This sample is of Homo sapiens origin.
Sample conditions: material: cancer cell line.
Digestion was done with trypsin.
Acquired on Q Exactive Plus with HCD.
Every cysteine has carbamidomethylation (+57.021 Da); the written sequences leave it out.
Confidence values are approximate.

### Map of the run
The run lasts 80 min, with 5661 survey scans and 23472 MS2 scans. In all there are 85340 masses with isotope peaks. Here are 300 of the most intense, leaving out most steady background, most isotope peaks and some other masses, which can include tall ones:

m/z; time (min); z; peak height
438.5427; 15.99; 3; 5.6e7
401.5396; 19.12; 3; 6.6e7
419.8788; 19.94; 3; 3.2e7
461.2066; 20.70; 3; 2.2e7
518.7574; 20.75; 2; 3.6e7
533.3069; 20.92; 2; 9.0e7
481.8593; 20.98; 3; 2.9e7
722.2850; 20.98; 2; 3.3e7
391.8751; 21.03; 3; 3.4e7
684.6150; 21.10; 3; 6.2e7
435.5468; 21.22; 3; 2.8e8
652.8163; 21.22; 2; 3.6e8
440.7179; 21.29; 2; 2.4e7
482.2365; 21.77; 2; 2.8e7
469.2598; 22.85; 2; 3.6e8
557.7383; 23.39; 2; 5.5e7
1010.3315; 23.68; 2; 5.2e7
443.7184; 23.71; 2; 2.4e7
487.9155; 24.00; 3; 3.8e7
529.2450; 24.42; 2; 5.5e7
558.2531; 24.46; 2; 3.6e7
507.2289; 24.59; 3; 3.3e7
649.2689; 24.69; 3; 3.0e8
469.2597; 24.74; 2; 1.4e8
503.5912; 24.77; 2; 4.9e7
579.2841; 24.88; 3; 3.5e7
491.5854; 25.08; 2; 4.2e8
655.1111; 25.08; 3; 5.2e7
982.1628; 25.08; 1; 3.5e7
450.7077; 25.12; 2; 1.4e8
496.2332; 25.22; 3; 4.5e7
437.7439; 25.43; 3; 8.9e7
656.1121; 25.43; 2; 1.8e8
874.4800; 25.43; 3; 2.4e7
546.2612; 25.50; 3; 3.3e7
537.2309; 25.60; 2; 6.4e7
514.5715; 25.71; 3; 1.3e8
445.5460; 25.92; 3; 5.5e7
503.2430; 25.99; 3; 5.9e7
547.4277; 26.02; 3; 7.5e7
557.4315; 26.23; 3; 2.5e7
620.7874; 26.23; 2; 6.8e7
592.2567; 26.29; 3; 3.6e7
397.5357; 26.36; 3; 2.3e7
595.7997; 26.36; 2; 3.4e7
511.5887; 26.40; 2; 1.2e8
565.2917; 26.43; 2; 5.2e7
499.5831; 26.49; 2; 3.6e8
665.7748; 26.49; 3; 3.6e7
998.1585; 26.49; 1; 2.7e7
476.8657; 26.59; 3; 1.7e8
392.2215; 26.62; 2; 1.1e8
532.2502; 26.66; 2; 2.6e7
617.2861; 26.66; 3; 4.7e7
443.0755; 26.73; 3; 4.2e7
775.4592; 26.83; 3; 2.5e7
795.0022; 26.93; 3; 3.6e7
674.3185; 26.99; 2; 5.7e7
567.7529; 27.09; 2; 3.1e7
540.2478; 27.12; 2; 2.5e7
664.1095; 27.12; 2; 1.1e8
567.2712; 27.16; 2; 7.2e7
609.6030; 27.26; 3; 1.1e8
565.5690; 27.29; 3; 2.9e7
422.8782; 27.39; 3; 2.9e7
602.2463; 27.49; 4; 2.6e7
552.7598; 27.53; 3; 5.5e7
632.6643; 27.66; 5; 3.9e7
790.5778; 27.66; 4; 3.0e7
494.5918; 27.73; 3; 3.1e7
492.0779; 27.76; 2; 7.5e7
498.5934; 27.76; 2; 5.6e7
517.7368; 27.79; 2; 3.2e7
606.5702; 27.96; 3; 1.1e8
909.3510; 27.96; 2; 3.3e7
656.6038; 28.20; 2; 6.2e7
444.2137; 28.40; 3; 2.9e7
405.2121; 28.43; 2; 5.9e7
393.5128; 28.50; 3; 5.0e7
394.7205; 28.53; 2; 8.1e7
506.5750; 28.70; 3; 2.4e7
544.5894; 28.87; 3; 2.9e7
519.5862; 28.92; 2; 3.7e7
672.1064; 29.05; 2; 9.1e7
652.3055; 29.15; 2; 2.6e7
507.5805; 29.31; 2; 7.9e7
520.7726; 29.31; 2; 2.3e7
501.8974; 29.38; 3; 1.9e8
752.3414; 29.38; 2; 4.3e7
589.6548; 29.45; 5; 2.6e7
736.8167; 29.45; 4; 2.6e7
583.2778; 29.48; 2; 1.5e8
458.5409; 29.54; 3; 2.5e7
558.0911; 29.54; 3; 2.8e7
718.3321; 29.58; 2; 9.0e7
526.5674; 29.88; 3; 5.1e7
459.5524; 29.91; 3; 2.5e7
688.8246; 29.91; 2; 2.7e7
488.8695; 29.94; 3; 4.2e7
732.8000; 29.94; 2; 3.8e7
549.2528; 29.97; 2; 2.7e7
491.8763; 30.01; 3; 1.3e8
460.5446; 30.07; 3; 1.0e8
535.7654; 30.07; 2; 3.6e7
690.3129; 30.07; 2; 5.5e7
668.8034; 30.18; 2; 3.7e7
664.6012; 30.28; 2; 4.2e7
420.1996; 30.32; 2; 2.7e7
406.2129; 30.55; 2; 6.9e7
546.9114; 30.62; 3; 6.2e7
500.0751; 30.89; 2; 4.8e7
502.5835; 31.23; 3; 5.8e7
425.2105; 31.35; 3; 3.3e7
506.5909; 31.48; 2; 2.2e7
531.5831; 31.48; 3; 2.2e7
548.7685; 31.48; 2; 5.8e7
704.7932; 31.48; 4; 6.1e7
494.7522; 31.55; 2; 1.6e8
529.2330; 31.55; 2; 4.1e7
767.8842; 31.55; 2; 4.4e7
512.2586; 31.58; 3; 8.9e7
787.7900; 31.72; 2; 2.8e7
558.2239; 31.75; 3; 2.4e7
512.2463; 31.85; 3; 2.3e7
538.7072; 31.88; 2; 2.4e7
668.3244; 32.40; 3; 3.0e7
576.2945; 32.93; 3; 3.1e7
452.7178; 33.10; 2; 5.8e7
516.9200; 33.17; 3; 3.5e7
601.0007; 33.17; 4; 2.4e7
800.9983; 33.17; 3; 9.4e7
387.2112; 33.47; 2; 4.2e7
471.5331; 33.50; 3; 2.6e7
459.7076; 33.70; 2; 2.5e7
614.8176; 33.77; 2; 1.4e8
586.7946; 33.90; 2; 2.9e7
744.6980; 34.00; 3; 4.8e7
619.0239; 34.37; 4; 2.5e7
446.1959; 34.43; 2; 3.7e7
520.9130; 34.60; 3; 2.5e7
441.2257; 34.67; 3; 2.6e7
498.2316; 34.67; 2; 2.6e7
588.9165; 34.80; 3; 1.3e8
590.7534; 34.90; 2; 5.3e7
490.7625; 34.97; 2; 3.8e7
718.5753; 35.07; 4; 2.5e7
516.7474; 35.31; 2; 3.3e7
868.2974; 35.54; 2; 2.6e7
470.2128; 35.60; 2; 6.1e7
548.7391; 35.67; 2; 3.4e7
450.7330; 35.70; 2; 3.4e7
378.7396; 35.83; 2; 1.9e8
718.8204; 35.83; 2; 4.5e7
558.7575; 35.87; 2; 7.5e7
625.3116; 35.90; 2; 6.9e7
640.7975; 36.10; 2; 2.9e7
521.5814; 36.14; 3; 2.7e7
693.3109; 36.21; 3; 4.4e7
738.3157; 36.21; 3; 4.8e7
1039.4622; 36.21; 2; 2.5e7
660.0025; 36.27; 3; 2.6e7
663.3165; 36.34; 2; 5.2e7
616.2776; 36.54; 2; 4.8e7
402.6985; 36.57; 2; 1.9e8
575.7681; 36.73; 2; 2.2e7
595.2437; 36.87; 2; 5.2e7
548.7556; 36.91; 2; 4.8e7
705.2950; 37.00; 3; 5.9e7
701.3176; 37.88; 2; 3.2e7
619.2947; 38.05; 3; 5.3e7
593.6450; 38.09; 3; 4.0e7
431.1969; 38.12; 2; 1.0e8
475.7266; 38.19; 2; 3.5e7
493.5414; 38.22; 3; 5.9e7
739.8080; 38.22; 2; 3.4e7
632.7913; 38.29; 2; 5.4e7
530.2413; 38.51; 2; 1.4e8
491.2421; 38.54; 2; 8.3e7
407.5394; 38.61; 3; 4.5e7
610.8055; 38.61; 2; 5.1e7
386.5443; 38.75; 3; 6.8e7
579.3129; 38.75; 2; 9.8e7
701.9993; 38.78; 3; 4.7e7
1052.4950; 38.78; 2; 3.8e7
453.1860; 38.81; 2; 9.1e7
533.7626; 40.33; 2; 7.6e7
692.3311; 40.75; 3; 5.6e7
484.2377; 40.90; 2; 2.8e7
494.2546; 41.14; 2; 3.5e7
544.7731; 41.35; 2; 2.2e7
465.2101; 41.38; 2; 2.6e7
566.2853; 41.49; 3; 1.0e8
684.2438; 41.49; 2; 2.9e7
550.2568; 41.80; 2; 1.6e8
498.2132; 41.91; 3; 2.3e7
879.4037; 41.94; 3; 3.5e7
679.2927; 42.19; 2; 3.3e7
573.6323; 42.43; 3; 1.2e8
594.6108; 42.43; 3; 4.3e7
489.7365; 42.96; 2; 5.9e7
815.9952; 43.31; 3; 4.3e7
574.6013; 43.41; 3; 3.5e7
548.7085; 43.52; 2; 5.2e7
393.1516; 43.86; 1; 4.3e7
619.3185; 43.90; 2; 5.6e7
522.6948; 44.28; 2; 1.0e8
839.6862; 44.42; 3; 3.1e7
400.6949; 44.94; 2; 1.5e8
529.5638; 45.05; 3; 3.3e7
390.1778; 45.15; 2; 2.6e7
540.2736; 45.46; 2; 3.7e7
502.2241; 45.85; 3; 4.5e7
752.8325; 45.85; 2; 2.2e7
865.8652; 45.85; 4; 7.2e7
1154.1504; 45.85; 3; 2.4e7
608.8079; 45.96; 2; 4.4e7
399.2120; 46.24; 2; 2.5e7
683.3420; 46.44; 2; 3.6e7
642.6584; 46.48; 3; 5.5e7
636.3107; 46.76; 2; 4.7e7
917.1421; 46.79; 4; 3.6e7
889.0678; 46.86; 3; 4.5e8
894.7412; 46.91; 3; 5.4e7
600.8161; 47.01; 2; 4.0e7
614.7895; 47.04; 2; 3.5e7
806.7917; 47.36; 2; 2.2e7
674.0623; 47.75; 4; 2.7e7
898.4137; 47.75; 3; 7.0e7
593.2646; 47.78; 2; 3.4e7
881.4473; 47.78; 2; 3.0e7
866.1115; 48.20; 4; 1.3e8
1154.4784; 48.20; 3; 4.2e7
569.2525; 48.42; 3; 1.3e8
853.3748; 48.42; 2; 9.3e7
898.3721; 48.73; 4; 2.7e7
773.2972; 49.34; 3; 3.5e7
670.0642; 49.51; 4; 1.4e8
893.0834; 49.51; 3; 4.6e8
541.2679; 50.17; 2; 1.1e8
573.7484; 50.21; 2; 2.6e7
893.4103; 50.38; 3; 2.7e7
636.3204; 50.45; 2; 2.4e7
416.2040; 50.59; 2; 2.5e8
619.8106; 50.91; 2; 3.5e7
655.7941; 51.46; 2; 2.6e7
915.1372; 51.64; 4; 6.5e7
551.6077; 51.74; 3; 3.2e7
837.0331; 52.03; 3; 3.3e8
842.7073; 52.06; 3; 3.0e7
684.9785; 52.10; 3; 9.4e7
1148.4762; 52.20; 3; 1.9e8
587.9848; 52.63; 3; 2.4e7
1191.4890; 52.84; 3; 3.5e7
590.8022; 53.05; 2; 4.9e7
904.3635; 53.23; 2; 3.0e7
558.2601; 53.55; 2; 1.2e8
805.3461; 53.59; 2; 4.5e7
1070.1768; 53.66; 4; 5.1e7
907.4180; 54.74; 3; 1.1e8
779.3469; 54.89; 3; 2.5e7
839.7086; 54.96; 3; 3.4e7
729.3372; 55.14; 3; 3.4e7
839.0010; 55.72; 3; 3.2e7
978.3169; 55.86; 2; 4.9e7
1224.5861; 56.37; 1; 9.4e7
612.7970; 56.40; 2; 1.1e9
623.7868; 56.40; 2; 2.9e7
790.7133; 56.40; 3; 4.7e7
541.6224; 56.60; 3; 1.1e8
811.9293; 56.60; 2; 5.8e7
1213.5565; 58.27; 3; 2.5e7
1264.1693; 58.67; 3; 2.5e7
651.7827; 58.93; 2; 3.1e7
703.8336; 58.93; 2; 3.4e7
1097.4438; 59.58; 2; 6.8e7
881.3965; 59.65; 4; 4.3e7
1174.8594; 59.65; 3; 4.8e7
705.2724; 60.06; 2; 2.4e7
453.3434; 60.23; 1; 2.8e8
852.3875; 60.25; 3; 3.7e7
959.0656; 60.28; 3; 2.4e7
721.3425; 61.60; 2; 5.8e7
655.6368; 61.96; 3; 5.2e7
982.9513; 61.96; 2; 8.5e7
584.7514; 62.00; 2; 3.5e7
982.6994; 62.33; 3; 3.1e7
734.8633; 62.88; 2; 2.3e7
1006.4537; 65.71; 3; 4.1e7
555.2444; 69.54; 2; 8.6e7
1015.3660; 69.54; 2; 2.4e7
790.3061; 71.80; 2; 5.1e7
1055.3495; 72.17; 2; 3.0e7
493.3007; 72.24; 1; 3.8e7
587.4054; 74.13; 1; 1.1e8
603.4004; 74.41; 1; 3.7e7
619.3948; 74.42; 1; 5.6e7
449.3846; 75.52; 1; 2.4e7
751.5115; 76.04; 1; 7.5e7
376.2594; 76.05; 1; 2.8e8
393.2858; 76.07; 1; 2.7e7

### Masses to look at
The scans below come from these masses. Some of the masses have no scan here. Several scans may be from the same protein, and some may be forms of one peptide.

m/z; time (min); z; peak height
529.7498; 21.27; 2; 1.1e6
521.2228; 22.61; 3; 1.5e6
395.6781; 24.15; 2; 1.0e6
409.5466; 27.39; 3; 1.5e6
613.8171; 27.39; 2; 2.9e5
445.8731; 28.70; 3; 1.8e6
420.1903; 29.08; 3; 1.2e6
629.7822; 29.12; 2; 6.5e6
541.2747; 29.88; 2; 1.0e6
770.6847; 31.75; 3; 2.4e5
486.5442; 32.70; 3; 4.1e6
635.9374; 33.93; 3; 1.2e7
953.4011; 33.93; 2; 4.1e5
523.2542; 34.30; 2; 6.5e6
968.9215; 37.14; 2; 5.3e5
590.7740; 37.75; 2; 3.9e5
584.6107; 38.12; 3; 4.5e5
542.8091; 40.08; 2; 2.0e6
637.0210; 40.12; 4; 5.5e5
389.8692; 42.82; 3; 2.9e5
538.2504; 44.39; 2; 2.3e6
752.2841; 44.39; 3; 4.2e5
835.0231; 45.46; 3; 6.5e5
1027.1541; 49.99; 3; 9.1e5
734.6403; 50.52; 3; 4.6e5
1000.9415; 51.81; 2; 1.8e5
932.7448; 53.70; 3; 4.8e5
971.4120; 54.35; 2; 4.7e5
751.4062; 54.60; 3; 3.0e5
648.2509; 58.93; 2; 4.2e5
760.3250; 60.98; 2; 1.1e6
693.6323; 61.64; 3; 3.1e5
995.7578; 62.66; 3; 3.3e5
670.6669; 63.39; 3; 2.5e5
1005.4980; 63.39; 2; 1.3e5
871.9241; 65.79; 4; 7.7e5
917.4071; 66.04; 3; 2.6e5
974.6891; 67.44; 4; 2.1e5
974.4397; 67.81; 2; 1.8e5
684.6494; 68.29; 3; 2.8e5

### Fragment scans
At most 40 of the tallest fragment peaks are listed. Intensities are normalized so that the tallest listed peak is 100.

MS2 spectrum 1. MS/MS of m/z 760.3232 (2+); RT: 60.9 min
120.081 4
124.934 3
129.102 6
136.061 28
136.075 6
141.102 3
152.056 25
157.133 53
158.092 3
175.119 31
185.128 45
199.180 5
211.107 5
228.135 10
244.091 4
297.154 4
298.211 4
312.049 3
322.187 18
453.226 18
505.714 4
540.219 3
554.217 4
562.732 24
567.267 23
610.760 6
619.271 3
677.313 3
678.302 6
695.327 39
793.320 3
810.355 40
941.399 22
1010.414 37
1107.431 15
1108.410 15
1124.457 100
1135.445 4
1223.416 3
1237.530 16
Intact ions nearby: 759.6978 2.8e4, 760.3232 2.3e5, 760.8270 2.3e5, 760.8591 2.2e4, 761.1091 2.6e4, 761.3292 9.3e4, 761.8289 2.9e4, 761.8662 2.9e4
Putative peptide: ALINS(ph)MDQNMFR - 0.99
Source protein: Protein kinase C theta type (PRKCQ, Q04759)
Fragment ions: y1 +R 175.119; y2 +F 322.187; y3 +M 453.226; y4 +N 567.267; y5 +Q 695.327; y6 +D 810.355; y7 +M 941.399; b2 +AL 185.128; b3 +I 298.211; y1-17 158.092; y5-17 678.302; y6-17 793.320; y8-98 1010.414; y8-98^2 505.714; y9-98 1124.457; y9-98^2 562.732; y10-98 1237.530; y10-98^2 619.271; a2 157.133; int. IN 228.135; int. DQ 244.091; imm. F 120.081

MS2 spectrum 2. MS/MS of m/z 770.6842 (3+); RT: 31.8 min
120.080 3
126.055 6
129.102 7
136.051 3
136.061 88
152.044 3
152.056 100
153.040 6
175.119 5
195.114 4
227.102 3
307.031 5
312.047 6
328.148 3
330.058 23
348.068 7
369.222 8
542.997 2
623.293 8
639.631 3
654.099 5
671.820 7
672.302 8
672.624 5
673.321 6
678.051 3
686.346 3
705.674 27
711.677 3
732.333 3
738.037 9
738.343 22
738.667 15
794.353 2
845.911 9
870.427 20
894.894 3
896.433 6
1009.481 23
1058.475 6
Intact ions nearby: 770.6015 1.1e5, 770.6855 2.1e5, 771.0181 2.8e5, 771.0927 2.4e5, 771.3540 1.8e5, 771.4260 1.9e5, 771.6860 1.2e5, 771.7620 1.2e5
Putative peptide: PPPETPSEGRQPS(ph)PSPSPTER - 0.85
Source protein: Protein PML (PML, P29590)
Fragment ions: y1 +R 175.119; y6 686.346; y8 +PS 870.427; y13^2 738.343; y16^2 +PSE 894.894; y19^2 +PET 1058.475; b2 +PP 195.114; y14-17^2 794.353; y16-98^2 845.911; y17-98^2 896.433; y19-98^2 1009.481; b13-98^2 671.820; parent-98^3 738.037; int. PET 328.148

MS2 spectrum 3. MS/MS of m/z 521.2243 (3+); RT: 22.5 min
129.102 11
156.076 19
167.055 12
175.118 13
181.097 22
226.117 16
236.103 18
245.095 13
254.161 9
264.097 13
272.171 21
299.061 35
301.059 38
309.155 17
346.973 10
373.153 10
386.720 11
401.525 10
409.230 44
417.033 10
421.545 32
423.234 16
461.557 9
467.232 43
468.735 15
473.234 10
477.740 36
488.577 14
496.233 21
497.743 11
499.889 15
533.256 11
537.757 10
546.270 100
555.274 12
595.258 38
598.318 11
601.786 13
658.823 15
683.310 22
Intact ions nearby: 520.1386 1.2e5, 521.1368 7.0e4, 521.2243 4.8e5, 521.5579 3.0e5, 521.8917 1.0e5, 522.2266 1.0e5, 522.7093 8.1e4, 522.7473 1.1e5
Putative peptide: M(ox)PQPSSGRES(ph)PRH - 0.90
Source protein: Isoform 2 of NADH dehydrogenase [ubiquinone] flavoprotein 3, mitochondrial (NDUFV3, P56181-2) (or a close relative)
Fragment ions: y1 +H 156.076; y3 +PR 409.230; y10^2 595.258; b2 +M(ox)P 245.095; b3 +Q 373.153; y9-98^2 497.743; y10-98^2 546.270; y12-98^2 658.823; b2-64 181.097; b3-64 309.155; parent-64^3 499.889

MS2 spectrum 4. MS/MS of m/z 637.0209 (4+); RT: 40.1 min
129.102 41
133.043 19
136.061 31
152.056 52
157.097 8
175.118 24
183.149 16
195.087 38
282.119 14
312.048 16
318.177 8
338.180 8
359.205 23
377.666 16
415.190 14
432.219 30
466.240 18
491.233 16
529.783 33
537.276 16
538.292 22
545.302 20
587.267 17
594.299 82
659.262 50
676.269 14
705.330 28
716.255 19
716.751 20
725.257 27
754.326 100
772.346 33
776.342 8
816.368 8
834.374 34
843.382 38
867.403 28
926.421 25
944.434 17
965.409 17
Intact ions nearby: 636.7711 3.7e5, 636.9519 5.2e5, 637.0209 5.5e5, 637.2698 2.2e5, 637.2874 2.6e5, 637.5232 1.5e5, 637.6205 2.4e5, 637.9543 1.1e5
Putative peptide: GHSTGYESDNHTT(ph)PILCGAQYR selected as M+1 - 0.40 / GHSTGYES(ph)DNHTTPILCGAQYR selected as M+1 - 0.20 / GHSTGYESDNHT(ph)TPILCGAQYR selected as M+1 - 0.10 / GHSTGY(ph)ESDNHTTPILCGAQYR selected as M+1 - 0.05
Source protein: Isoform 2 of Wilms tumor protein (WT1, P19544-2), if the peptide is right
Fragment ions (first sequence): y1 +R 175.118; y2 +Y 338.180; y3 +Q 466.240; y4 +A 537.276; y5 +G 594.299; y6 +C 754.326; y6^2 377.666; y7 +L 867.403; b2 +GH 195.087; b3 +S 282.119; b13-18^2 725.257; imm. C(cam) 133.043

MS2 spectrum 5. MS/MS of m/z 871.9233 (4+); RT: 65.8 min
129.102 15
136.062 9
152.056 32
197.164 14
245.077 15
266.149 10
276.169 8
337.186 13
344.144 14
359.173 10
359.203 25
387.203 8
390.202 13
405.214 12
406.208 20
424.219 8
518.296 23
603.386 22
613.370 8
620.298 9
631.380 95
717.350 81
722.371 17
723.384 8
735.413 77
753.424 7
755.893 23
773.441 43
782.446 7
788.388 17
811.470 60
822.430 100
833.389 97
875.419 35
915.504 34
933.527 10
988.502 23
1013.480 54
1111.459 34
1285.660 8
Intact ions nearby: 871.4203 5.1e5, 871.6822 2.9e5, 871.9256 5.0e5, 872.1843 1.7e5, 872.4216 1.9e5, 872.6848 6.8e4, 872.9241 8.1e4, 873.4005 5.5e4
Putative peptide: unknown

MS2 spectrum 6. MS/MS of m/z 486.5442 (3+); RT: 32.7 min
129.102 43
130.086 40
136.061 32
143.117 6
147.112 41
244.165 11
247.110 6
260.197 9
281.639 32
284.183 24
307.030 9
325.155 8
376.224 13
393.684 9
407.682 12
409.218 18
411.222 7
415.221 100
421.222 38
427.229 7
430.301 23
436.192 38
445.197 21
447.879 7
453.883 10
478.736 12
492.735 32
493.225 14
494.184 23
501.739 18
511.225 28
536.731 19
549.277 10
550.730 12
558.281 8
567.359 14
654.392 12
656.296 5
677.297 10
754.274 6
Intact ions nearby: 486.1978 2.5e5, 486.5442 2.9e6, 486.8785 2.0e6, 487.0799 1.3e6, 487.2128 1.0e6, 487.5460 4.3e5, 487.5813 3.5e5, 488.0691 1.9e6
Putative peptide: S(ph)RESS(ph)PSHGLLK - 0.50 / SRES(ph)S(ph)PSHGLLK - 0.35 / S(ph)RES(ph)SPSHGLLK - 0.15
Source protein: Deubiquitinating protein VCPIP1 (VCPIP1, Q96JH7)
Fragment ions (first sequence): y1 +K 147.112; y2 +L 260.197; y4 +GL 430.301; y5 +H 567.359; y5^2 284.183; y6 +S 654.392; y7^2 +P 376.224; y1-18 129.102; y1-17 130.086; b9-98^2 494.184; b10-98^2 550.730; parent-98^3 453.883

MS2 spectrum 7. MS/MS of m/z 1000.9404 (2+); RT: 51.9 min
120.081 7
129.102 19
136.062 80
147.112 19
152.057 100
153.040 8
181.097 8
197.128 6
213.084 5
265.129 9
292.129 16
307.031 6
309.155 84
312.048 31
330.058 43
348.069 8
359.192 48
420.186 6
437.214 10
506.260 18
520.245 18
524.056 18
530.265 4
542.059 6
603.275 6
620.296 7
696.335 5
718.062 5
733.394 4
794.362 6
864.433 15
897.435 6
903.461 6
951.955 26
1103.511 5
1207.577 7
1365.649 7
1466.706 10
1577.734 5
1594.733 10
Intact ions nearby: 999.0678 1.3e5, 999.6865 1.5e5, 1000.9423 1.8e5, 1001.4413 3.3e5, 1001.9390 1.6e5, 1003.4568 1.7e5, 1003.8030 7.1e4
Putative peptide: T(ph)PQQTSASQQMLNFPDK - 0.99
Source protein: SWI/SNF complex subunit SMARCC2 (SMARCC2, Q8TAQ2)
Fragment ions: y1 +K 147.112; y3 +PD 359.192; y4 +F 506.260; y5 +N 620.296; y6 +L 733.394; y7 +M 864.433; y10 +SQQ 1207.577; y12 +SA 1365.649; y13 +T 1466.706; y14 +Q 1594.733; y1-18 129.102; y5-17 603.275; y9-17 1103.511; y14-17 1577.734; b2-98 181.097; b3-98 309.155; b4-98 437.214; b7-98 696.335; parent-98^2 951.955; imm. F 120.081

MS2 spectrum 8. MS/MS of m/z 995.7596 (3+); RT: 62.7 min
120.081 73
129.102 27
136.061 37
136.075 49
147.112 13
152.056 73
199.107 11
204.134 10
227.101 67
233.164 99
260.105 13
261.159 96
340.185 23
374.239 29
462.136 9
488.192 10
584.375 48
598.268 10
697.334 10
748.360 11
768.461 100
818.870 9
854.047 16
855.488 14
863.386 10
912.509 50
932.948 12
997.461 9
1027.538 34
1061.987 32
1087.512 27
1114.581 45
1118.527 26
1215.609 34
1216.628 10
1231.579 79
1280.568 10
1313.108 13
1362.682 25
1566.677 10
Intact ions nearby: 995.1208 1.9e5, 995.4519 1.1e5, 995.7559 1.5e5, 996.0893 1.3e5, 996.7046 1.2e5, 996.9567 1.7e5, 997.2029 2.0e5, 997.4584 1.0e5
Putative peptide: M(ox)QNNSS(ph)PSIS(ph)PNTSFTSDGSPSPLGGIK selected as M+2 - 0.40 / M(ox)QNNS(ph)SPSIS(ph)PNTSFTSDGSPSPLGGIK selected as M+2 - 0.10 / M(ox)QNNSSPS(ph)IS(ph)PNTSFTSDGSPSPLGGIK selected as M+2 - 0.05 / M(ox)QNNS(ph)S(ph)PSISPNTSFTSDGSPSPLGGIK selected as M+2 - 0.05
Source protein: 5'-3' exoribonuclease 2 (XRN2, Q9H0D6), if the peptide is right
Fragment ions (first sequence): y1 +K 147.112; y4 +GGI 374.239; y6 +PL 584.375; y8 +PS 768.461; y9 +S 855.488; y10 +G 912.509; y11 +D 1027.538; y12 +S 1114.581; y13 +T 1215.609; y14 +F 1362.682; y1-18 129.102; imm. F 120.081

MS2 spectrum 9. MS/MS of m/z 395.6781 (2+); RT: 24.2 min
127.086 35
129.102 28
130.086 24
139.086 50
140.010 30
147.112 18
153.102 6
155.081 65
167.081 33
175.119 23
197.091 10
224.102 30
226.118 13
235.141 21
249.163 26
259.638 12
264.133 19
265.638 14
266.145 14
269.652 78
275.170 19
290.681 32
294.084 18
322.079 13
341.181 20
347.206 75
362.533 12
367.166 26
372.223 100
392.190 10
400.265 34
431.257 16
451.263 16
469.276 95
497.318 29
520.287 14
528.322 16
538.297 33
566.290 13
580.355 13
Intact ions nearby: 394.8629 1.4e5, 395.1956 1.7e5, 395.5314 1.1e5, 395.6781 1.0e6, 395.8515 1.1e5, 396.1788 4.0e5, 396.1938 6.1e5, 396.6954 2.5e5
Putative peptide: GPS(ph)PPGAK - 0.99
Source protein: ATPase WRNIP1 (WRNIP1, Q96S55)
Fragment ions: y1 +K 147.112; y3 +GA 275.170; y4 +P 372.223; y5 +P 469.276; y5^2 235.141; y7^2 +PS(ph) 367.166; b2 +GP 155.081; b3 +S(ph) 322.079; y1-18 129.102; y1-17 130.086; y6-98 538.297; y6-98^2 269.652; b3-98 224.102; a2 127.086; a3 294.084; int. PGA 226.118

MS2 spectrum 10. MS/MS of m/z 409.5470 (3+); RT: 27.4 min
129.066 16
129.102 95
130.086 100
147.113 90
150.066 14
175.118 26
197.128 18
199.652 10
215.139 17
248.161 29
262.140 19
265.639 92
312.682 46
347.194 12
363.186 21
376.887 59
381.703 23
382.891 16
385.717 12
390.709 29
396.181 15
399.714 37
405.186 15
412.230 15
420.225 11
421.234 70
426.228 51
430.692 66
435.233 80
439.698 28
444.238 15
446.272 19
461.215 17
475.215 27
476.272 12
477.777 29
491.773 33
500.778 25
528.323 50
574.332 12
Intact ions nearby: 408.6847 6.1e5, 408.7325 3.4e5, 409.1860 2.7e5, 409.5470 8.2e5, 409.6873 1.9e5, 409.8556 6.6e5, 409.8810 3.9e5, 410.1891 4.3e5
Putative peptide: RRLS(ph)ESSALK - 0.95
Source protein: ATPase WRNIP1 (WRNIP1, Q96S55)
Fragment ions: y1 +K 147.113; b6^2 405.186; y1-18 129.102; y1-17 130.086; b4-98^2 248.161; b5-98^2 312.682; b6-18^2 396.181; b7-98^2 399.714; b7-18^2 439.698; b8-98^2 435.233; b8-18^2 475.215; b9-98^2 491.773; parent-98^3 376.887

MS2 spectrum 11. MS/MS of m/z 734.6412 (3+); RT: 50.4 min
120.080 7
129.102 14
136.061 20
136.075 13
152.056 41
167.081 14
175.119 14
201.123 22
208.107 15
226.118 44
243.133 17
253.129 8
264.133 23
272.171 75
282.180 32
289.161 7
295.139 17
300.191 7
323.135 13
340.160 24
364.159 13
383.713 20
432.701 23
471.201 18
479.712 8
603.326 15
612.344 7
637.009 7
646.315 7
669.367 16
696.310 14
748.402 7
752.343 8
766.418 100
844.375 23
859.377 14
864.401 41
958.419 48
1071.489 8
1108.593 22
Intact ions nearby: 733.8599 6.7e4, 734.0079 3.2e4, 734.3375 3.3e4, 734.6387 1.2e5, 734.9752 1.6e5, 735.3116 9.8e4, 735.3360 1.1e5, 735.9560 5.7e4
Putative peptide: NPQMPQYSS(ph)PQPGSALS(ph)PR - 0.80 / NPQMPQYS(ph)SPQPGSALS(ph)PR - 0.15
Source protein: AT-rich interactive domain-containing protein 1A (ARID1A, O14497)
Fragment ions (first sequence): y1 +R 175.119; y2 +P 272.171; y8 864.401; y8^2 432.701; b3 +NPQ 340.160; b4 +M 471.201; b6 +PQ 696.310; b7 +Y 859.377; y6-98 612.344; y7-98 669.367; y8-98 766.418; y8-98^2 383.713; y10-18 1071.489; b3-17 323.135; int. PQ 226.118; imm. Y 136.075

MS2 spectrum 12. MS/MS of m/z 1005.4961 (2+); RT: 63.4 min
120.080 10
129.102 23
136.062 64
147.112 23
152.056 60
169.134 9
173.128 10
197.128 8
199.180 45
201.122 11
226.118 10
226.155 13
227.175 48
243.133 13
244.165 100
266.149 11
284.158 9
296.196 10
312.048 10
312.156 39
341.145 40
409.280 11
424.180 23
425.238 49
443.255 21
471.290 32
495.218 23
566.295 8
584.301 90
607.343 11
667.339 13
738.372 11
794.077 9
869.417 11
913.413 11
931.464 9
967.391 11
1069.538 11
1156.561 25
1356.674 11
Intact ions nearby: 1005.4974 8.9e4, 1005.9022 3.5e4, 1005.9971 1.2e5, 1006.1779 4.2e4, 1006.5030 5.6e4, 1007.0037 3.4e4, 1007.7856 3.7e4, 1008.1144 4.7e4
Putative peptide: ILESITVSSLMAT(ph)PQDPK - 0.99
Source protein: Inner centromere protein (INCENP, Q9NQS7)
Fragment ions: y1 +K 147.112; y2 +P 244.165; y5 +PQD 584.301; y8 +MAT(ph) 967.391; b2 +IL 227.175; y1-18 129.102; y2-18 226.155; y5-18 566.295; y6-98 667.339; y7-98 738.372; y8-98 869.417; y10-98 1069.538; y11-98 1156.561; y13-98 1356.674; b4-18 425.238; a2 199.180; int. SI-28 173.128; int. SI 201.122; int. PQ 226.118; int. LE 243.133; int. PQD 341.145

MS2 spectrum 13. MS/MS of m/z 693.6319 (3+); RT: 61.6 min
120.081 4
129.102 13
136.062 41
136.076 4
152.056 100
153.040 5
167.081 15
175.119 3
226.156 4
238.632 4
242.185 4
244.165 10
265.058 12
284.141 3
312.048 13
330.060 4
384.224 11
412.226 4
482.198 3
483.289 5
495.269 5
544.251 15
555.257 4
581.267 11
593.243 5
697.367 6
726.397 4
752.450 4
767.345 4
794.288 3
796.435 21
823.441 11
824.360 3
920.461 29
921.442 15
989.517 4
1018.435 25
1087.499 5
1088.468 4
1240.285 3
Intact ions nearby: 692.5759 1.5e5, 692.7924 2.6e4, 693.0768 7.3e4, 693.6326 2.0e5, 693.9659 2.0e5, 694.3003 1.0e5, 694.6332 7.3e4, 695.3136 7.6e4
Putative peptide: LKS(ph)PSMAVPS(ph)PGWVAS(ph)PK - 0.70 / LKSPS(ph)MAVPS(ph)PGWVAS(ph)PK - 0.15
Source protein: B-cell CLL/lymphoma 9-like protein (BCL9L, Q86UU0)
Fragment ions (first sequence): y2 +PK 244.165; y4 +AS(ph) 482.198; y5 +V 581.267; y6 +W 767.345; y7 +G 824.360; y10^2 +PS(ph)P 593.243; b2 +LK 242.185; y1-18 129.102; y2-18 226.156; y4-98 384.224; y5-98 483.289; y7-98 726.397; y8-98 823.441; y8-98^2 412.226; y10-98 1087.499; y10-98^2 544.251; b7-98 697.367; b8-98 796.435

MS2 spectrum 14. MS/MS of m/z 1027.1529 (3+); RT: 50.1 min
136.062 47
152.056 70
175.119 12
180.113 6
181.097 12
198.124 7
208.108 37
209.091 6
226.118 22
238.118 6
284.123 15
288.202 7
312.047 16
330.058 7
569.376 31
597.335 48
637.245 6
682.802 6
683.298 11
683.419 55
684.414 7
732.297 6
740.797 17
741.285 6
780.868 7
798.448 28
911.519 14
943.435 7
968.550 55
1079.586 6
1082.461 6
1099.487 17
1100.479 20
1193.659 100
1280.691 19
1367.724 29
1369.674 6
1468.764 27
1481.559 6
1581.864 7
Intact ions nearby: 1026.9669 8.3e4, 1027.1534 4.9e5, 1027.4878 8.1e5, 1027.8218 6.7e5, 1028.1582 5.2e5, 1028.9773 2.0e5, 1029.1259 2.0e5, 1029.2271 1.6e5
Putative peptide: QPPGTQQSHSS(ph)PGEITSSPQGLDNPALLR - 0.30 / QPPGTQQS(ph)HSSPGEITSSPQGLDNPALLR - 0.30 / QPPGT(ph)QQSHSSPGEITSSPQGLDNPALLR - 0.20 / QPPGTQQSHS(ph)SPGEITSSPQGLDNPALLR - 0.10
Source protein: Protein DDI1 homolog 2 (DDI2, Q5TDH0)
Fragment ions (first sequence): y1 +R 175.119; y2 +L 288.202; y5 +PAL 569.376; y6 +N 683.419; y7 +D 798.448; y9 +GL 968.550; y11 +PQ 1193.659; y11^2 597.335; y12 +S 1280.691; y13 +S 1367.724; y14 +T 1468.764; y15 +I 1581.864; b2 +QP 226.118; y10-17 1079.586; b2-18 208.108; b2-17 209.091; b9-18 943.435; b14-17 1481.559; b14-18^2 740.797; b14-17^2 741.285; a2 198.124; int. PGE 284.123

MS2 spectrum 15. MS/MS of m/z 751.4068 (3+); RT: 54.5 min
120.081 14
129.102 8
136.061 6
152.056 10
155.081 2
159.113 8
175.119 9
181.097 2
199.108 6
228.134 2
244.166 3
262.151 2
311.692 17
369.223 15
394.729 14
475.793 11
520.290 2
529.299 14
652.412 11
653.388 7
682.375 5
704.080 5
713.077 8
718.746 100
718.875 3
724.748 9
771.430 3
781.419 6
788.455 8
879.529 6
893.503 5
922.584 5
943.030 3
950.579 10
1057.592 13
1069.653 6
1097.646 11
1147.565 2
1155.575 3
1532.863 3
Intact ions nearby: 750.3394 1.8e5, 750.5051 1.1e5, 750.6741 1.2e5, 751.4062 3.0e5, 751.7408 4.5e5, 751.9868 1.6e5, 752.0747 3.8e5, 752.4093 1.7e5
Putative peptide: RLPATLLNAFPTAPS(ph)PRPPR - 0.90
Source protein: N-alpha-acetyltransferase 80 (NAA80, Q93015)
Fragment ions: y1 +R 175.119; y3 +PP 369.223; y5^2 +PR 311.692; y10 1155.575; b6 652.412; b8 +LN 879.529; b9 +A 950.579; b9^2 475.793; b10 +F 1097.646; y7-98 788.455; y7-98^2 394.729; y10-98 1057.592; y10-98^2 529.299; y18-98^2 943.030; b15-98 1532.863; b17-98^2 893.503; a9 922.584; a10 1069.653; parent-98^3 718.746; int. PT-18 181.097; int. PT 199.108; int. LN 228.134; imm. F 120.081

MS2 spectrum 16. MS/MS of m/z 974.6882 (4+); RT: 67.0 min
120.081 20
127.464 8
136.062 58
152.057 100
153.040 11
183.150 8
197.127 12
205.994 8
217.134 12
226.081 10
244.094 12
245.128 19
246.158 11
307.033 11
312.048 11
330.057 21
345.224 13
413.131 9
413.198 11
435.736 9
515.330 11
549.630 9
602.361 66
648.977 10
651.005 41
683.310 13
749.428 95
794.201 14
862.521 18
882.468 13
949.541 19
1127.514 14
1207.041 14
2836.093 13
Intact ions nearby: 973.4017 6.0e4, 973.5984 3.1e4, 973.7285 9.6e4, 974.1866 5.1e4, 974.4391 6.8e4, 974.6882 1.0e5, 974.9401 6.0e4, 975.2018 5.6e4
Putative peptide: unidentified

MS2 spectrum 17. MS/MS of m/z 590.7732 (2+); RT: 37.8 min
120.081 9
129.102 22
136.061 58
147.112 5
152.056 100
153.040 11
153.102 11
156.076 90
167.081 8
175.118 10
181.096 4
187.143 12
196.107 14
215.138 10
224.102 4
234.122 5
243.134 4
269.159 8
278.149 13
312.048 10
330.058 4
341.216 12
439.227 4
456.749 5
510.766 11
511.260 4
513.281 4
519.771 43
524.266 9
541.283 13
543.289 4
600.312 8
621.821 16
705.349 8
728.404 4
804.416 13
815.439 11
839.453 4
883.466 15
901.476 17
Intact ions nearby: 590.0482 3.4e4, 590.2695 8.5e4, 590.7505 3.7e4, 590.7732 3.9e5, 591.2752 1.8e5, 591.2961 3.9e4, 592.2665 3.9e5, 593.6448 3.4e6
Putative peptide: T(ph)SPSKSPFLH - 0.60 / TS(ph)PSKSPFLH - 0.40
Source protein: AT-rich interactive domain-containing protein 1A (ARID1A, O14497)
Fragment ions (first sequence): y1 +H 156.076; y2 +L 269.159; y4 +PF 513.281; y5 +S 600.312; y6 +K 728.404; y7 +S 815.439; y8^2 +P 456.749; imm. F 120.081

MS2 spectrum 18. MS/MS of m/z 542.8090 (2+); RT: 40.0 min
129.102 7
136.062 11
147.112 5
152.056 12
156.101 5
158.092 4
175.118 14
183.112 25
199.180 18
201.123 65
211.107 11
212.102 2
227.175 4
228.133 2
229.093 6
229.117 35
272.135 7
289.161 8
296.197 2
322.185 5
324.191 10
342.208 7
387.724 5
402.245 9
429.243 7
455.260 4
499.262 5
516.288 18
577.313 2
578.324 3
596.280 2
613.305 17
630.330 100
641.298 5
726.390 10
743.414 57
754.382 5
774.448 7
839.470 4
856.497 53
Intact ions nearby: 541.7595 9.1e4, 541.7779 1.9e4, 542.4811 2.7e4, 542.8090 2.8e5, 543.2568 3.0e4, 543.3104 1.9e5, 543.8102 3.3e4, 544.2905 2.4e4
Putative peptide: EVLINNINR - 0.99
Source protein: Eukaryotic translation initiation factor 2 subunit 1 (EIF2S1, P05198)
Fragment ions: y1 +R 175.118; y2 +N 289.161; y3 +I 402.245; y4 +N 516.288; y5 +N 630.330; y6 +I 743.414; y7 +L 856.497; b2 +EV 229.117; y1-17 158.092; y2-17 272.135; y4-17 499.262; y5-17 613.305; y6-17 726.390; y7-17 839.470; b2-18 211.107; b3-18 324.191; a2 201.123; int. LI-28 199.180; int. LI 227.175; int. IN 228.133; int. NN 229.093; int. LINN 455.260

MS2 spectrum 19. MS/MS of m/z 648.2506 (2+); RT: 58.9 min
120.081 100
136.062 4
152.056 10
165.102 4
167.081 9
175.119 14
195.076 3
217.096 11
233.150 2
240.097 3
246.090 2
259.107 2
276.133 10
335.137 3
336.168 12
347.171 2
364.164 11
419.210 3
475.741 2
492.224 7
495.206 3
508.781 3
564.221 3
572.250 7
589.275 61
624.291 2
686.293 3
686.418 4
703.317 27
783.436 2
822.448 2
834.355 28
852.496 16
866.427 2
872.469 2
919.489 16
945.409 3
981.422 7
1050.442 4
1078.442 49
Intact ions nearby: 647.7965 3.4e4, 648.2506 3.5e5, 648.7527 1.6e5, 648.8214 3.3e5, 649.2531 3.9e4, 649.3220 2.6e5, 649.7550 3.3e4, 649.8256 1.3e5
Putative peptide: FS(ph)FMNPGMER - 0.99
Source protein: Protein kinase C theta type (PRKCQ, Q04759)
Fragment ions: y1 +R 175.119; y4 +GME 492.224; y5 +P 589.275; y6 +N 703.317; y7 +M 834.355; y8 +F 981.422; y5-17 572.250; y6-17 686.293; y9-98 1050.442; b2-98 217.096; b3-98 364.164; b4-98 495.206; int. MN 246.090; imm. F 120.081

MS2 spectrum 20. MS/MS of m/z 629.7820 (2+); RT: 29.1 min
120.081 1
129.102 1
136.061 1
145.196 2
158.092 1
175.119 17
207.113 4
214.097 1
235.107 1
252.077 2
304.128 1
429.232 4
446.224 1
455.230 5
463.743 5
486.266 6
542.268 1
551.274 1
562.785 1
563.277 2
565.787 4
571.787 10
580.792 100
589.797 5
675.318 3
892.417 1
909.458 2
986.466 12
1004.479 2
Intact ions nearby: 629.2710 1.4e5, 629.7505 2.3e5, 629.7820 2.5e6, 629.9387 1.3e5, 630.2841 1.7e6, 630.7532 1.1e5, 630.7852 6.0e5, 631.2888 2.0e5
Putative peptide: SFS(ph)SQRPVDR - 0.85
Source protein: Protein PRRC2C (PRRC2C, Q9Y520)
Fragment ions: y1 +R 175.119; y4 +PVD 486.266; y7^2 +SQR 429.232; b2 +SF 235.107; y1-17 158.092; y8-98^2 463.743; b3-98 304.128; b6-98 675.318; b9-98 986.466; a2 207.113; parent-98^2 580.792; imm. F 120.081

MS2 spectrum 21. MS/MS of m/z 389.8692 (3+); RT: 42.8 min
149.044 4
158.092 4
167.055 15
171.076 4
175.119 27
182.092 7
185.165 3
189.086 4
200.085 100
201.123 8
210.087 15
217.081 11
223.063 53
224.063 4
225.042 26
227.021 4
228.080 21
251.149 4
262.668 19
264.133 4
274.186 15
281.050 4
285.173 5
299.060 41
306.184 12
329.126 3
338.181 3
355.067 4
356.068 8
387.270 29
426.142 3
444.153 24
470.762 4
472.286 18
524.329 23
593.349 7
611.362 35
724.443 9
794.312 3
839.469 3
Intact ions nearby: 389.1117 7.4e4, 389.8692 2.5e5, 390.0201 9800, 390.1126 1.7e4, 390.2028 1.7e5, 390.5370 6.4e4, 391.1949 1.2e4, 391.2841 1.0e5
Putative peptide: TVY(ph)ISLRHV - 0.20 / TVY(ph)SILRHV - 0.10
Fragment ions (first sequence): y4 524.329; y4^2 262.668; y5 +S 611.362; y5^2 306.184; y6 +I 724.443; b2 +TV 201.123; b3 +Y(ph) 444.153; y5-18 593.349; b3-18 426.142

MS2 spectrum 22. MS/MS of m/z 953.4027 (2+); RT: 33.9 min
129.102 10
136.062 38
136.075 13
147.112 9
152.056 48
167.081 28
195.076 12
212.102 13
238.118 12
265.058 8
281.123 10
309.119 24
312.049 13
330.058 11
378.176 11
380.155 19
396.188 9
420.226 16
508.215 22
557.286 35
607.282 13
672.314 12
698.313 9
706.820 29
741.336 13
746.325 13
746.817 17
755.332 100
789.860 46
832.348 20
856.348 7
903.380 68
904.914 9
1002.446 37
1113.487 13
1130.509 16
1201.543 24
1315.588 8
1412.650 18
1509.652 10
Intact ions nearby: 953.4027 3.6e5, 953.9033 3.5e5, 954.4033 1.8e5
Putative peptide: ASAPS(ph)PNAQVACDHCLK - 0.99
Source protein: E3 ubiquitin/ISG15 ligase TRIM25 (TRIM25, Q14258)
Fragment ions: y1 +K 147.112; y3 +CL 420.226; y4 +H 557.286; y5 +D 672.314; y6 +C 832.348; y7 +A 903.380; y8 +V 1002.446; y9 +Q 1130.509; y10 +A 1201.543; y11 +N 1315.588; y12 +P 1412.650; y12^2 706.820; y1-18 129.102; y9-17 1113.487; y12-17^2 698.313; y13-98^2 741.336; y14-98^2 789.860; b3-18 212.102; b5-98 396.188; b7-98 607.282; int. PS(ph) 265.058

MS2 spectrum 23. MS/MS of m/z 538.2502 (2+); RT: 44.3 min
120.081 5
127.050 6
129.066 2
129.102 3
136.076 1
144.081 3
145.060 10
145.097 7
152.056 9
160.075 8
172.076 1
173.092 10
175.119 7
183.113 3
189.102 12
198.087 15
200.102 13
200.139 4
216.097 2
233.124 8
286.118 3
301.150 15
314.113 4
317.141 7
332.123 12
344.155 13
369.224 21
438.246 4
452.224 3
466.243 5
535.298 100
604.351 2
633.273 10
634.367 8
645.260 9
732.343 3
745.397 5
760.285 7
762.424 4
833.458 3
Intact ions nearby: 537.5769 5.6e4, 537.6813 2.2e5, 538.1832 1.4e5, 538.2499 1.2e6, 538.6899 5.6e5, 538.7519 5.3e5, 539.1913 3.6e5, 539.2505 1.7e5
Putative peptide: no peptide assigned

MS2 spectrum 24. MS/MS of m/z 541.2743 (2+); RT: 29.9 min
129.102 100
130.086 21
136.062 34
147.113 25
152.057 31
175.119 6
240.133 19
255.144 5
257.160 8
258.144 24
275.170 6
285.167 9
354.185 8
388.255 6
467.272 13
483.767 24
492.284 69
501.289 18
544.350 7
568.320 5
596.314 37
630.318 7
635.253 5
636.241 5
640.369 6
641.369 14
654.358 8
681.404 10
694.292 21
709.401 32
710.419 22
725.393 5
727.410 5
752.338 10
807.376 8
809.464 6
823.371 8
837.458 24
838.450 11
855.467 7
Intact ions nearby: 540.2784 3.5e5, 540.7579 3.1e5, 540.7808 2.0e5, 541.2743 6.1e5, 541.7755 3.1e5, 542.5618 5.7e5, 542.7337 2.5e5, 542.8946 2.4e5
Putative peptide: RQS(ph)LELQK - 0.99
Source protein: Tyrosine-protein kinase BAZ1B (BAZ1B, Q9UIG0)
Fragment ions: y1 +K 147.113; y2 +Q 275.170; y3 +L 388.255; b2 +RQ 285.167; b5 +S(ph)LE 694.292; b6 +L 807.376; y1-18 129.102; y1-17 130.086; y2-18 257.160; y2-17 258.144; b3-98 354.185; b4-98 467.272; b5-98 596.314; b6-98 709.401; b7-98 837.458; parent-98^2 492.284

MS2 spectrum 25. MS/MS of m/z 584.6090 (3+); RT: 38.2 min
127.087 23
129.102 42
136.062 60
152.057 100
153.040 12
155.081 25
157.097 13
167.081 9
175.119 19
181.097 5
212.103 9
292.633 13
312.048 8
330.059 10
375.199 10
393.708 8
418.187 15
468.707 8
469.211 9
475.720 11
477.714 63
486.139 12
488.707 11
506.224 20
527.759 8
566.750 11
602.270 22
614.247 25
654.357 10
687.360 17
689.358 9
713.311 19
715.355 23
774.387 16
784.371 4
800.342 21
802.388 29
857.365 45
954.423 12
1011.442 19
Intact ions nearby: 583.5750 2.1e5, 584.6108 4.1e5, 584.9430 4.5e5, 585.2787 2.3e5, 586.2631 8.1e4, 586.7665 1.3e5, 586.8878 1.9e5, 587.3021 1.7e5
Putative peptide: RTCPSLSPTS(ph)PLNNK - 0.85
Source protein: E3 SUMO-protein ligase PIAS1 (PIAS1, O75925)
Fragment ions: y3 +NNK 375.199; y8^2 475.720; b3 +RTC 418.187; b5 +PS 602.270; b6 +L 715.355; b7 +S 802.388; y1-18 129.102; y6-98 654.357; b5-18^2 292.633; b7-18 784.371; a6 687.360; a7 774.387

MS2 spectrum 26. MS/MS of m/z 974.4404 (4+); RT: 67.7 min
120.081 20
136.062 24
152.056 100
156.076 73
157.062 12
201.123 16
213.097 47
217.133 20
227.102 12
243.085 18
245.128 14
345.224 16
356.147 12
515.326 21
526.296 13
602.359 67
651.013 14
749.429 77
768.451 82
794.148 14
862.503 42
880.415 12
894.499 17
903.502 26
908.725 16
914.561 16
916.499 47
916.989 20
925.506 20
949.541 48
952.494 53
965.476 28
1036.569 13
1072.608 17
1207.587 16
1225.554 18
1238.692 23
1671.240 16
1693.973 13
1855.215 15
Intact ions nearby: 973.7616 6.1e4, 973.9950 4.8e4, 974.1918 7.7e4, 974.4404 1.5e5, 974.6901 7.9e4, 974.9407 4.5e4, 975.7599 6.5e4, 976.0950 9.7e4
Putative peptide: unassigned

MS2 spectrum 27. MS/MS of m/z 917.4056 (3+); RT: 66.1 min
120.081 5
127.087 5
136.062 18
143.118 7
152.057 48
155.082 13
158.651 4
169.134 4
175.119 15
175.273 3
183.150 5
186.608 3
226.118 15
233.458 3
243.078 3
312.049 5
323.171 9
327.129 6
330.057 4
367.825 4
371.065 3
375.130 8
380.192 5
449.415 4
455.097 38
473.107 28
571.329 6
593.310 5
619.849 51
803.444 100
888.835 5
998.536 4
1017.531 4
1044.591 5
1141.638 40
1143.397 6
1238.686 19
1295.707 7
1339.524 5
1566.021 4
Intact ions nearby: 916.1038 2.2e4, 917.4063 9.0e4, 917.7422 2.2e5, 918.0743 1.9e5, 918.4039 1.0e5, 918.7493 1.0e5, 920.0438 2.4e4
Putative peptide: ESQMT(ph)PSHGGS(ph)PVGPPQLPIMSSLR - 0.60 / ES(ph)QMTPSHGGS(ph)PVGPPQLPIMSSLR - 0.20 / ESQMT(ph)PS(ph)HGGSPVGPPQLPIMSSLR - 0.05
Source protein: Peregrin (BRPF1, P55201)
Fragment ions (first sequence): y1 +R 175.119; y5 593.310; y7 +PI 803.444; y9 +QL 1044.591; y10 +P 1141.638; y10^2 571.329; y11 +P 1238.686; y11^2 619.849; y12 +G 1295.707; y20-98^2 998.536; b3-18 327.129; int. GP-28 127.087; int. GP 155.082; int. PQ 226.118; int. PPQ 323.171; int. GPPQ 380.192

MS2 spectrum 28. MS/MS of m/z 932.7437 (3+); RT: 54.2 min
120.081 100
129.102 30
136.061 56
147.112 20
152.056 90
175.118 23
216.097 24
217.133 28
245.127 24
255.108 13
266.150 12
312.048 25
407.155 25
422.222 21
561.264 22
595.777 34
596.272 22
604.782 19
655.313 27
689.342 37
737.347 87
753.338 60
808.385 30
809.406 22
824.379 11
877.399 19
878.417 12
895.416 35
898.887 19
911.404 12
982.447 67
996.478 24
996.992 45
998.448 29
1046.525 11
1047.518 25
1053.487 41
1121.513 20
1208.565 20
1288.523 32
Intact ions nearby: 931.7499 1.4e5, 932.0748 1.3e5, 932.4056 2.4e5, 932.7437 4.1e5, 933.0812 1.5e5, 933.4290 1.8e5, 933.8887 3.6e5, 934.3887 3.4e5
Putative peptide: FPPPQELS(ph)QDSFGSQASSAPSM(ox)TSSK selected as M+2 - 0.70 / FPPPQELSQDS(ph)FGSQASSAPSM(ox)TSSK selected as M+2 - 0.10 / FPPPQELSQDSFGS(ph)QASSAPSM(ox)TSSK selected as M+2 - 0.10
Source protein: AT-rich interactive domain-containing protein 1A (ARID1A, O14497)
Fragment ions (first sequence): y1 +K 147.112; y4 +TSS 422.222; y7 +PSM(ox) 753.338; y8 +A 824.379; y9 +S 911.404; y10 +S 998.448; b2 +FP 245.127; b7 809.406; y1-18 129.102; y7-64 689.342; b10-98 1121.513; b11-98 1208.565; b11-18 1288.523; a2 217.133; int. DSFG 407.155; imm. F 120.081

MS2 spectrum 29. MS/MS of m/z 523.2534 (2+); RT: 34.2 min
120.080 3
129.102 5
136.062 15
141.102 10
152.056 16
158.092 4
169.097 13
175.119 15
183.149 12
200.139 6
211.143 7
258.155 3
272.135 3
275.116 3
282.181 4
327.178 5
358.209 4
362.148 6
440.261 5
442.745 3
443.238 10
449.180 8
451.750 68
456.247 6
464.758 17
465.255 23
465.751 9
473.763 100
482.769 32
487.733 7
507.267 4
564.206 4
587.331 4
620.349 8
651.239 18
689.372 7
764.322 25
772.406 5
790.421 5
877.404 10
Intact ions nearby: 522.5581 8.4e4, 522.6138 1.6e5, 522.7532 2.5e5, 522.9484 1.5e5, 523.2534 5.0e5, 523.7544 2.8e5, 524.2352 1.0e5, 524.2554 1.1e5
Putative peptide: RTS(ph)LFANR selected as M+1 - 0.98
Source protein: Arf-GAP with GTPase, ANK repeat and PH domain-containing protein 2 (AGAP2, Q99490)
Fragment ions: y1 +R 175.119; y4 +FAN 507.267; y5 +L 620.349; b2 +RT 258.155; y1-17 158.092; y2-17 272.135; y6-98 689.372; y7-98 790.421; b3-98 327.178; b4-98 440.261; b5-98 587.331; b7-98 772.406; parent-98^2 473.763; imm. F 120.080

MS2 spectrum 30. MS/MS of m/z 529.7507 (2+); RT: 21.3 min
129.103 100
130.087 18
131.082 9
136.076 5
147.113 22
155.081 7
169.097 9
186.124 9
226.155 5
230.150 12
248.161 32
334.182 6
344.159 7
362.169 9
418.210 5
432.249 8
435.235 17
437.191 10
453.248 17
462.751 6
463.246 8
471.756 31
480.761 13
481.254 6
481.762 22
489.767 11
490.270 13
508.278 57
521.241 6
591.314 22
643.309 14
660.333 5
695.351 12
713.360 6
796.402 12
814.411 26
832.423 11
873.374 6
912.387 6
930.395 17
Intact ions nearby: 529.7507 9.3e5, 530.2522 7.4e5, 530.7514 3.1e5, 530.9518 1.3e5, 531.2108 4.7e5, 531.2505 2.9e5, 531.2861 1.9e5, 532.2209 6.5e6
Putative peptide: KGPST(ph)PYTK - 0.90 / KGPS(ph)TPYTK - 0.05
Source protein: SWI/SNF complex subunit SMARCC2 (SMARCC2, Q8TAQ2)
Fragment ions (first sequence): y1 +K 147.113; y2 +T 248.161; y4 +PY 508.278; y7 +PST(ph) 873.374; y7^2 437.191; y8 +G 930.395; b2 +KG 186.124; b8 912.387; y1-18 129.103; y1-17 130.087; y2-18 230.150; y4-18 490.270; y5-98 591.314; y8-98 832.423; b2-17 169.097; b5-98 453.248; b7-98 713.360; b8-98 814.411; parent-98^2 480.761; parent-17^2 521.241; int. GP 155.081; int. PYT-18 344.159; int. PYT 362.169; imm. Y 136.076

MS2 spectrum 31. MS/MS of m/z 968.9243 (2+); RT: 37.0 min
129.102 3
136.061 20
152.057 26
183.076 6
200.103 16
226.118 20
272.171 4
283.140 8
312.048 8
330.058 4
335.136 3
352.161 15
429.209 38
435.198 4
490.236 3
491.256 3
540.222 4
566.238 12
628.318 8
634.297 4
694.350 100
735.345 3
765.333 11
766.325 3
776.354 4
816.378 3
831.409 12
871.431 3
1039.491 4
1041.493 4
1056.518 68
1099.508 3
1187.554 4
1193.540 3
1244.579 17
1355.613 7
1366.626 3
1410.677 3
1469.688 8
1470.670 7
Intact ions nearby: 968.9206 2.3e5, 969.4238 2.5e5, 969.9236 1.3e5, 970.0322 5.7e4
Putative peptide: AQTS(ph)PQGMPQHPPAPQGQ - 0.50 / AQT(ph)SPQGMPQHPPAPQGQ - 0.40
Source protein: Far upstream element-binding protein 1 (FUBP1, Q96AE4)
Fragment ions (first sequence): y4 429.209; y7 +PPA 694.350; y8 +H 831.409; y10 +PQ 1056.518; y11 +M 1187.554; y12 +G 1244.579; y14 +PQ 1469.688; y14^2 735.345; b2 +AQ 200.103; y10-17 1039.491; y13-17 1355.613; b2-17 183.076; b3-18 283.140; int. PQ 226.118; int. PPAPQ 491.256; int. PQHPPA 628.318

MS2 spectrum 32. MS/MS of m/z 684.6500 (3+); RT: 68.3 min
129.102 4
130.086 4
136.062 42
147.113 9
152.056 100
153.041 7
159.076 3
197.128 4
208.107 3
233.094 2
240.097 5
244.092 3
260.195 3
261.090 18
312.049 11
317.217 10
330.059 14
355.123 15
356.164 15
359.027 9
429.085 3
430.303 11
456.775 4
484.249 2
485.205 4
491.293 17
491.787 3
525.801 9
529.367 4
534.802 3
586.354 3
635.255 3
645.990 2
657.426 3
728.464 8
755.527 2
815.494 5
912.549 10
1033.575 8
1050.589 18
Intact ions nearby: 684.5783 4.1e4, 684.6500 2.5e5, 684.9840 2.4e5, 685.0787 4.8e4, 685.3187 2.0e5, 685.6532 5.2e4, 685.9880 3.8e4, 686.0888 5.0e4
Putative peptide: (pyro)-QLMEQDASSS(ph)PSAQVIGLK - 0.90 / (pyro)-QLMEQDASS(ph)SPSAQVIGLK - 0.10
Source protein: Oxysterol-binding protein-related protein 3 (OSBPL3, Q9H4L5)
Fragment ions (first sequence): y1 +K 147.113; y2 +L 260.195; y3 +G 317.217; y4 +I 430.303; y5 +V 529.367; y6 +Q 657.426; y7 +A 728.464; y8 +S 815.494; y9 +P 912.549; y9^2 456.775; b3 +(pyro)-QLM 356.164; b4 +E 485.205; y1-18 129.102; y1-17 130.086; y10-98^2 491.293; y11-98^2 534.802; a2 197.128

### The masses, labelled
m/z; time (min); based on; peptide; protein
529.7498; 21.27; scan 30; KGPST(ph)PYTK (site uncertain); SMARCC2
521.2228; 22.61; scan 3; M(ox)PQPSSGRES(ph)PRH; NDUFV3 (or a close relative)
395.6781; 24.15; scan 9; GPS(ph)PPGAK; WRNIP1
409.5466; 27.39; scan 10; RRLS(ph)ESSALK; WRNIP1
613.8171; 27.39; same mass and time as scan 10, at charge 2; RRLS(ph)ESSALK; WRNIP1
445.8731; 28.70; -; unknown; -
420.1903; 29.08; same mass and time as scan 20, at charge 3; SFS(ph)SQRPVDR; PRRC2C
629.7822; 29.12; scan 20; SFS(ph)SQRPVDR; PRRC2C
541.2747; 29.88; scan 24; RQS(ph)LELQK; BAZ1B
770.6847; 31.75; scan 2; PPPETPSEGRQPS(ph)PSPSPTER; PML
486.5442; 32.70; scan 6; S(ph)RESS(ph)PSHGLLK (site uncertain); VCPIP1
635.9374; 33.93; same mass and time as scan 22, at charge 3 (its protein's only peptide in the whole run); ASAPS(ph)PNAQVACDHCLK; TRIM25 (rests on one peptide)
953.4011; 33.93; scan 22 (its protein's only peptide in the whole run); ASAPS(ph)PNAQVACDHCLK; TRIM25 (rests on one peptide)
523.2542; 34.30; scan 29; RTS(ph)LFANR selected as M+1; AGAP2
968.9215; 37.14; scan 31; AQTS(ph)PQGMPQHPPAPQGQ (site uncertain); FUBP1
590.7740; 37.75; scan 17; T(ph)SPSKSPFLH (site uncertain); ARID1A
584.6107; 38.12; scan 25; RTCPSLSPTS(ph)PLNNK; PIAS1
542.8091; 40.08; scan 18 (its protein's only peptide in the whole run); EVLINNINR; EIF2S1 (rests on one peptide)
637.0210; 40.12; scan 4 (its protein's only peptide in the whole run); GHSTGYESDNHTT(ph)PILCGAQYR selected as M+1 (only a guess); WT1, if the peptide is right (rests on one peptide)
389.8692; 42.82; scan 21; TVY(ph)ISLRHV (only a guess); -
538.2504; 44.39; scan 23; unknown; -
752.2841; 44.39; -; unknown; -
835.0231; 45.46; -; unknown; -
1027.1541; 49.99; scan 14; QPPGTQQSHSS(ph)PGEITSSPQGLDNPALLR (site uncertain); DDI2
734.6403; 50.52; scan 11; NPQMPQYSS(ph)PQPGSALS(ph)PR (site uncertain); ARID1A
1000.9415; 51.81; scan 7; T(ph)PQQTSASQQMLNFPDK; SMARCC2
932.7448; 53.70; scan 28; FPPPQELS(ph)QDSFGSQASSAPSM(ox)TSSK selected as M+2 (site uncertain); ARID1A
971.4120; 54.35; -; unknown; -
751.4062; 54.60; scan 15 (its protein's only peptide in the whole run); RLPATLLNAFPTAPS(ph)PRPPR; NAA80 (rests on one peptide)
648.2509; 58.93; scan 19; FS(ph)FMNPGMER; PRKCQ
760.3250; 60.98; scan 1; ALINS(ph)MDQNMFR; PRKCQ
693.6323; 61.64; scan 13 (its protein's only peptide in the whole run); LKS(ph)PSMAVPS(ph)PGWVAS(ph)PK (site uncertain); BCL9L (rests on one peptide)
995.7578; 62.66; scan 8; M(ox)QNNSS(ph)PSIS(ph)PNTSFTSDGSPSPLGGIK selected as M+2 (only a guess); XRN2, if the peptide is right
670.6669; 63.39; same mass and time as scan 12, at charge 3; ILESITVSSLMAT(ph)PQDPK; INCENP
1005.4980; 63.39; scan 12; ILESITVSSLMAT(ph)PQDPK; INCENP
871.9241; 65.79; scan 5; unknown; -
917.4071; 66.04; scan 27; ESQMT(ph)PSHGGS(ph)PVGPPQLPIMSSLR (site uncertain); BRPF1
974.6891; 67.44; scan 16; unknown; -
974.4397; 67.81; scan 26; unknown; -
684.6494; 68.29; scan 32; (pyro)-QLMEQDASSS(ph)PSAQVIGLK (site uncertain); OSBPL3

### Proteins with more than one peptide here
- Scans 1 and 19: 2 peptides of Protein kinase C theta type (PRKCQ, Q04759). These scans cover residues 681-692 and 694-703 of its 706 residues.
- Scans 7 and 30: 2 peptides of SWI/SNF complex subunit SMARCC2 (SMARCC2, Q8TAQ2). These scans cover residues 318-326 and 548-564 of its 1214 residues.
- Scans 9 and 10: 2 peptides of ATPase WRNIP1 (WRNIP1, Q96S55). These scans cover residues 63-70 and 72-81 of its 665 residues.
- Scans 11, 17 and 28: 3 peptides of AT-rich interactive domain-containing protein 1A (ARID1A, O14497). These scans cover residues 597-622, 756-774 and 1599-1608 of its 2285 residues.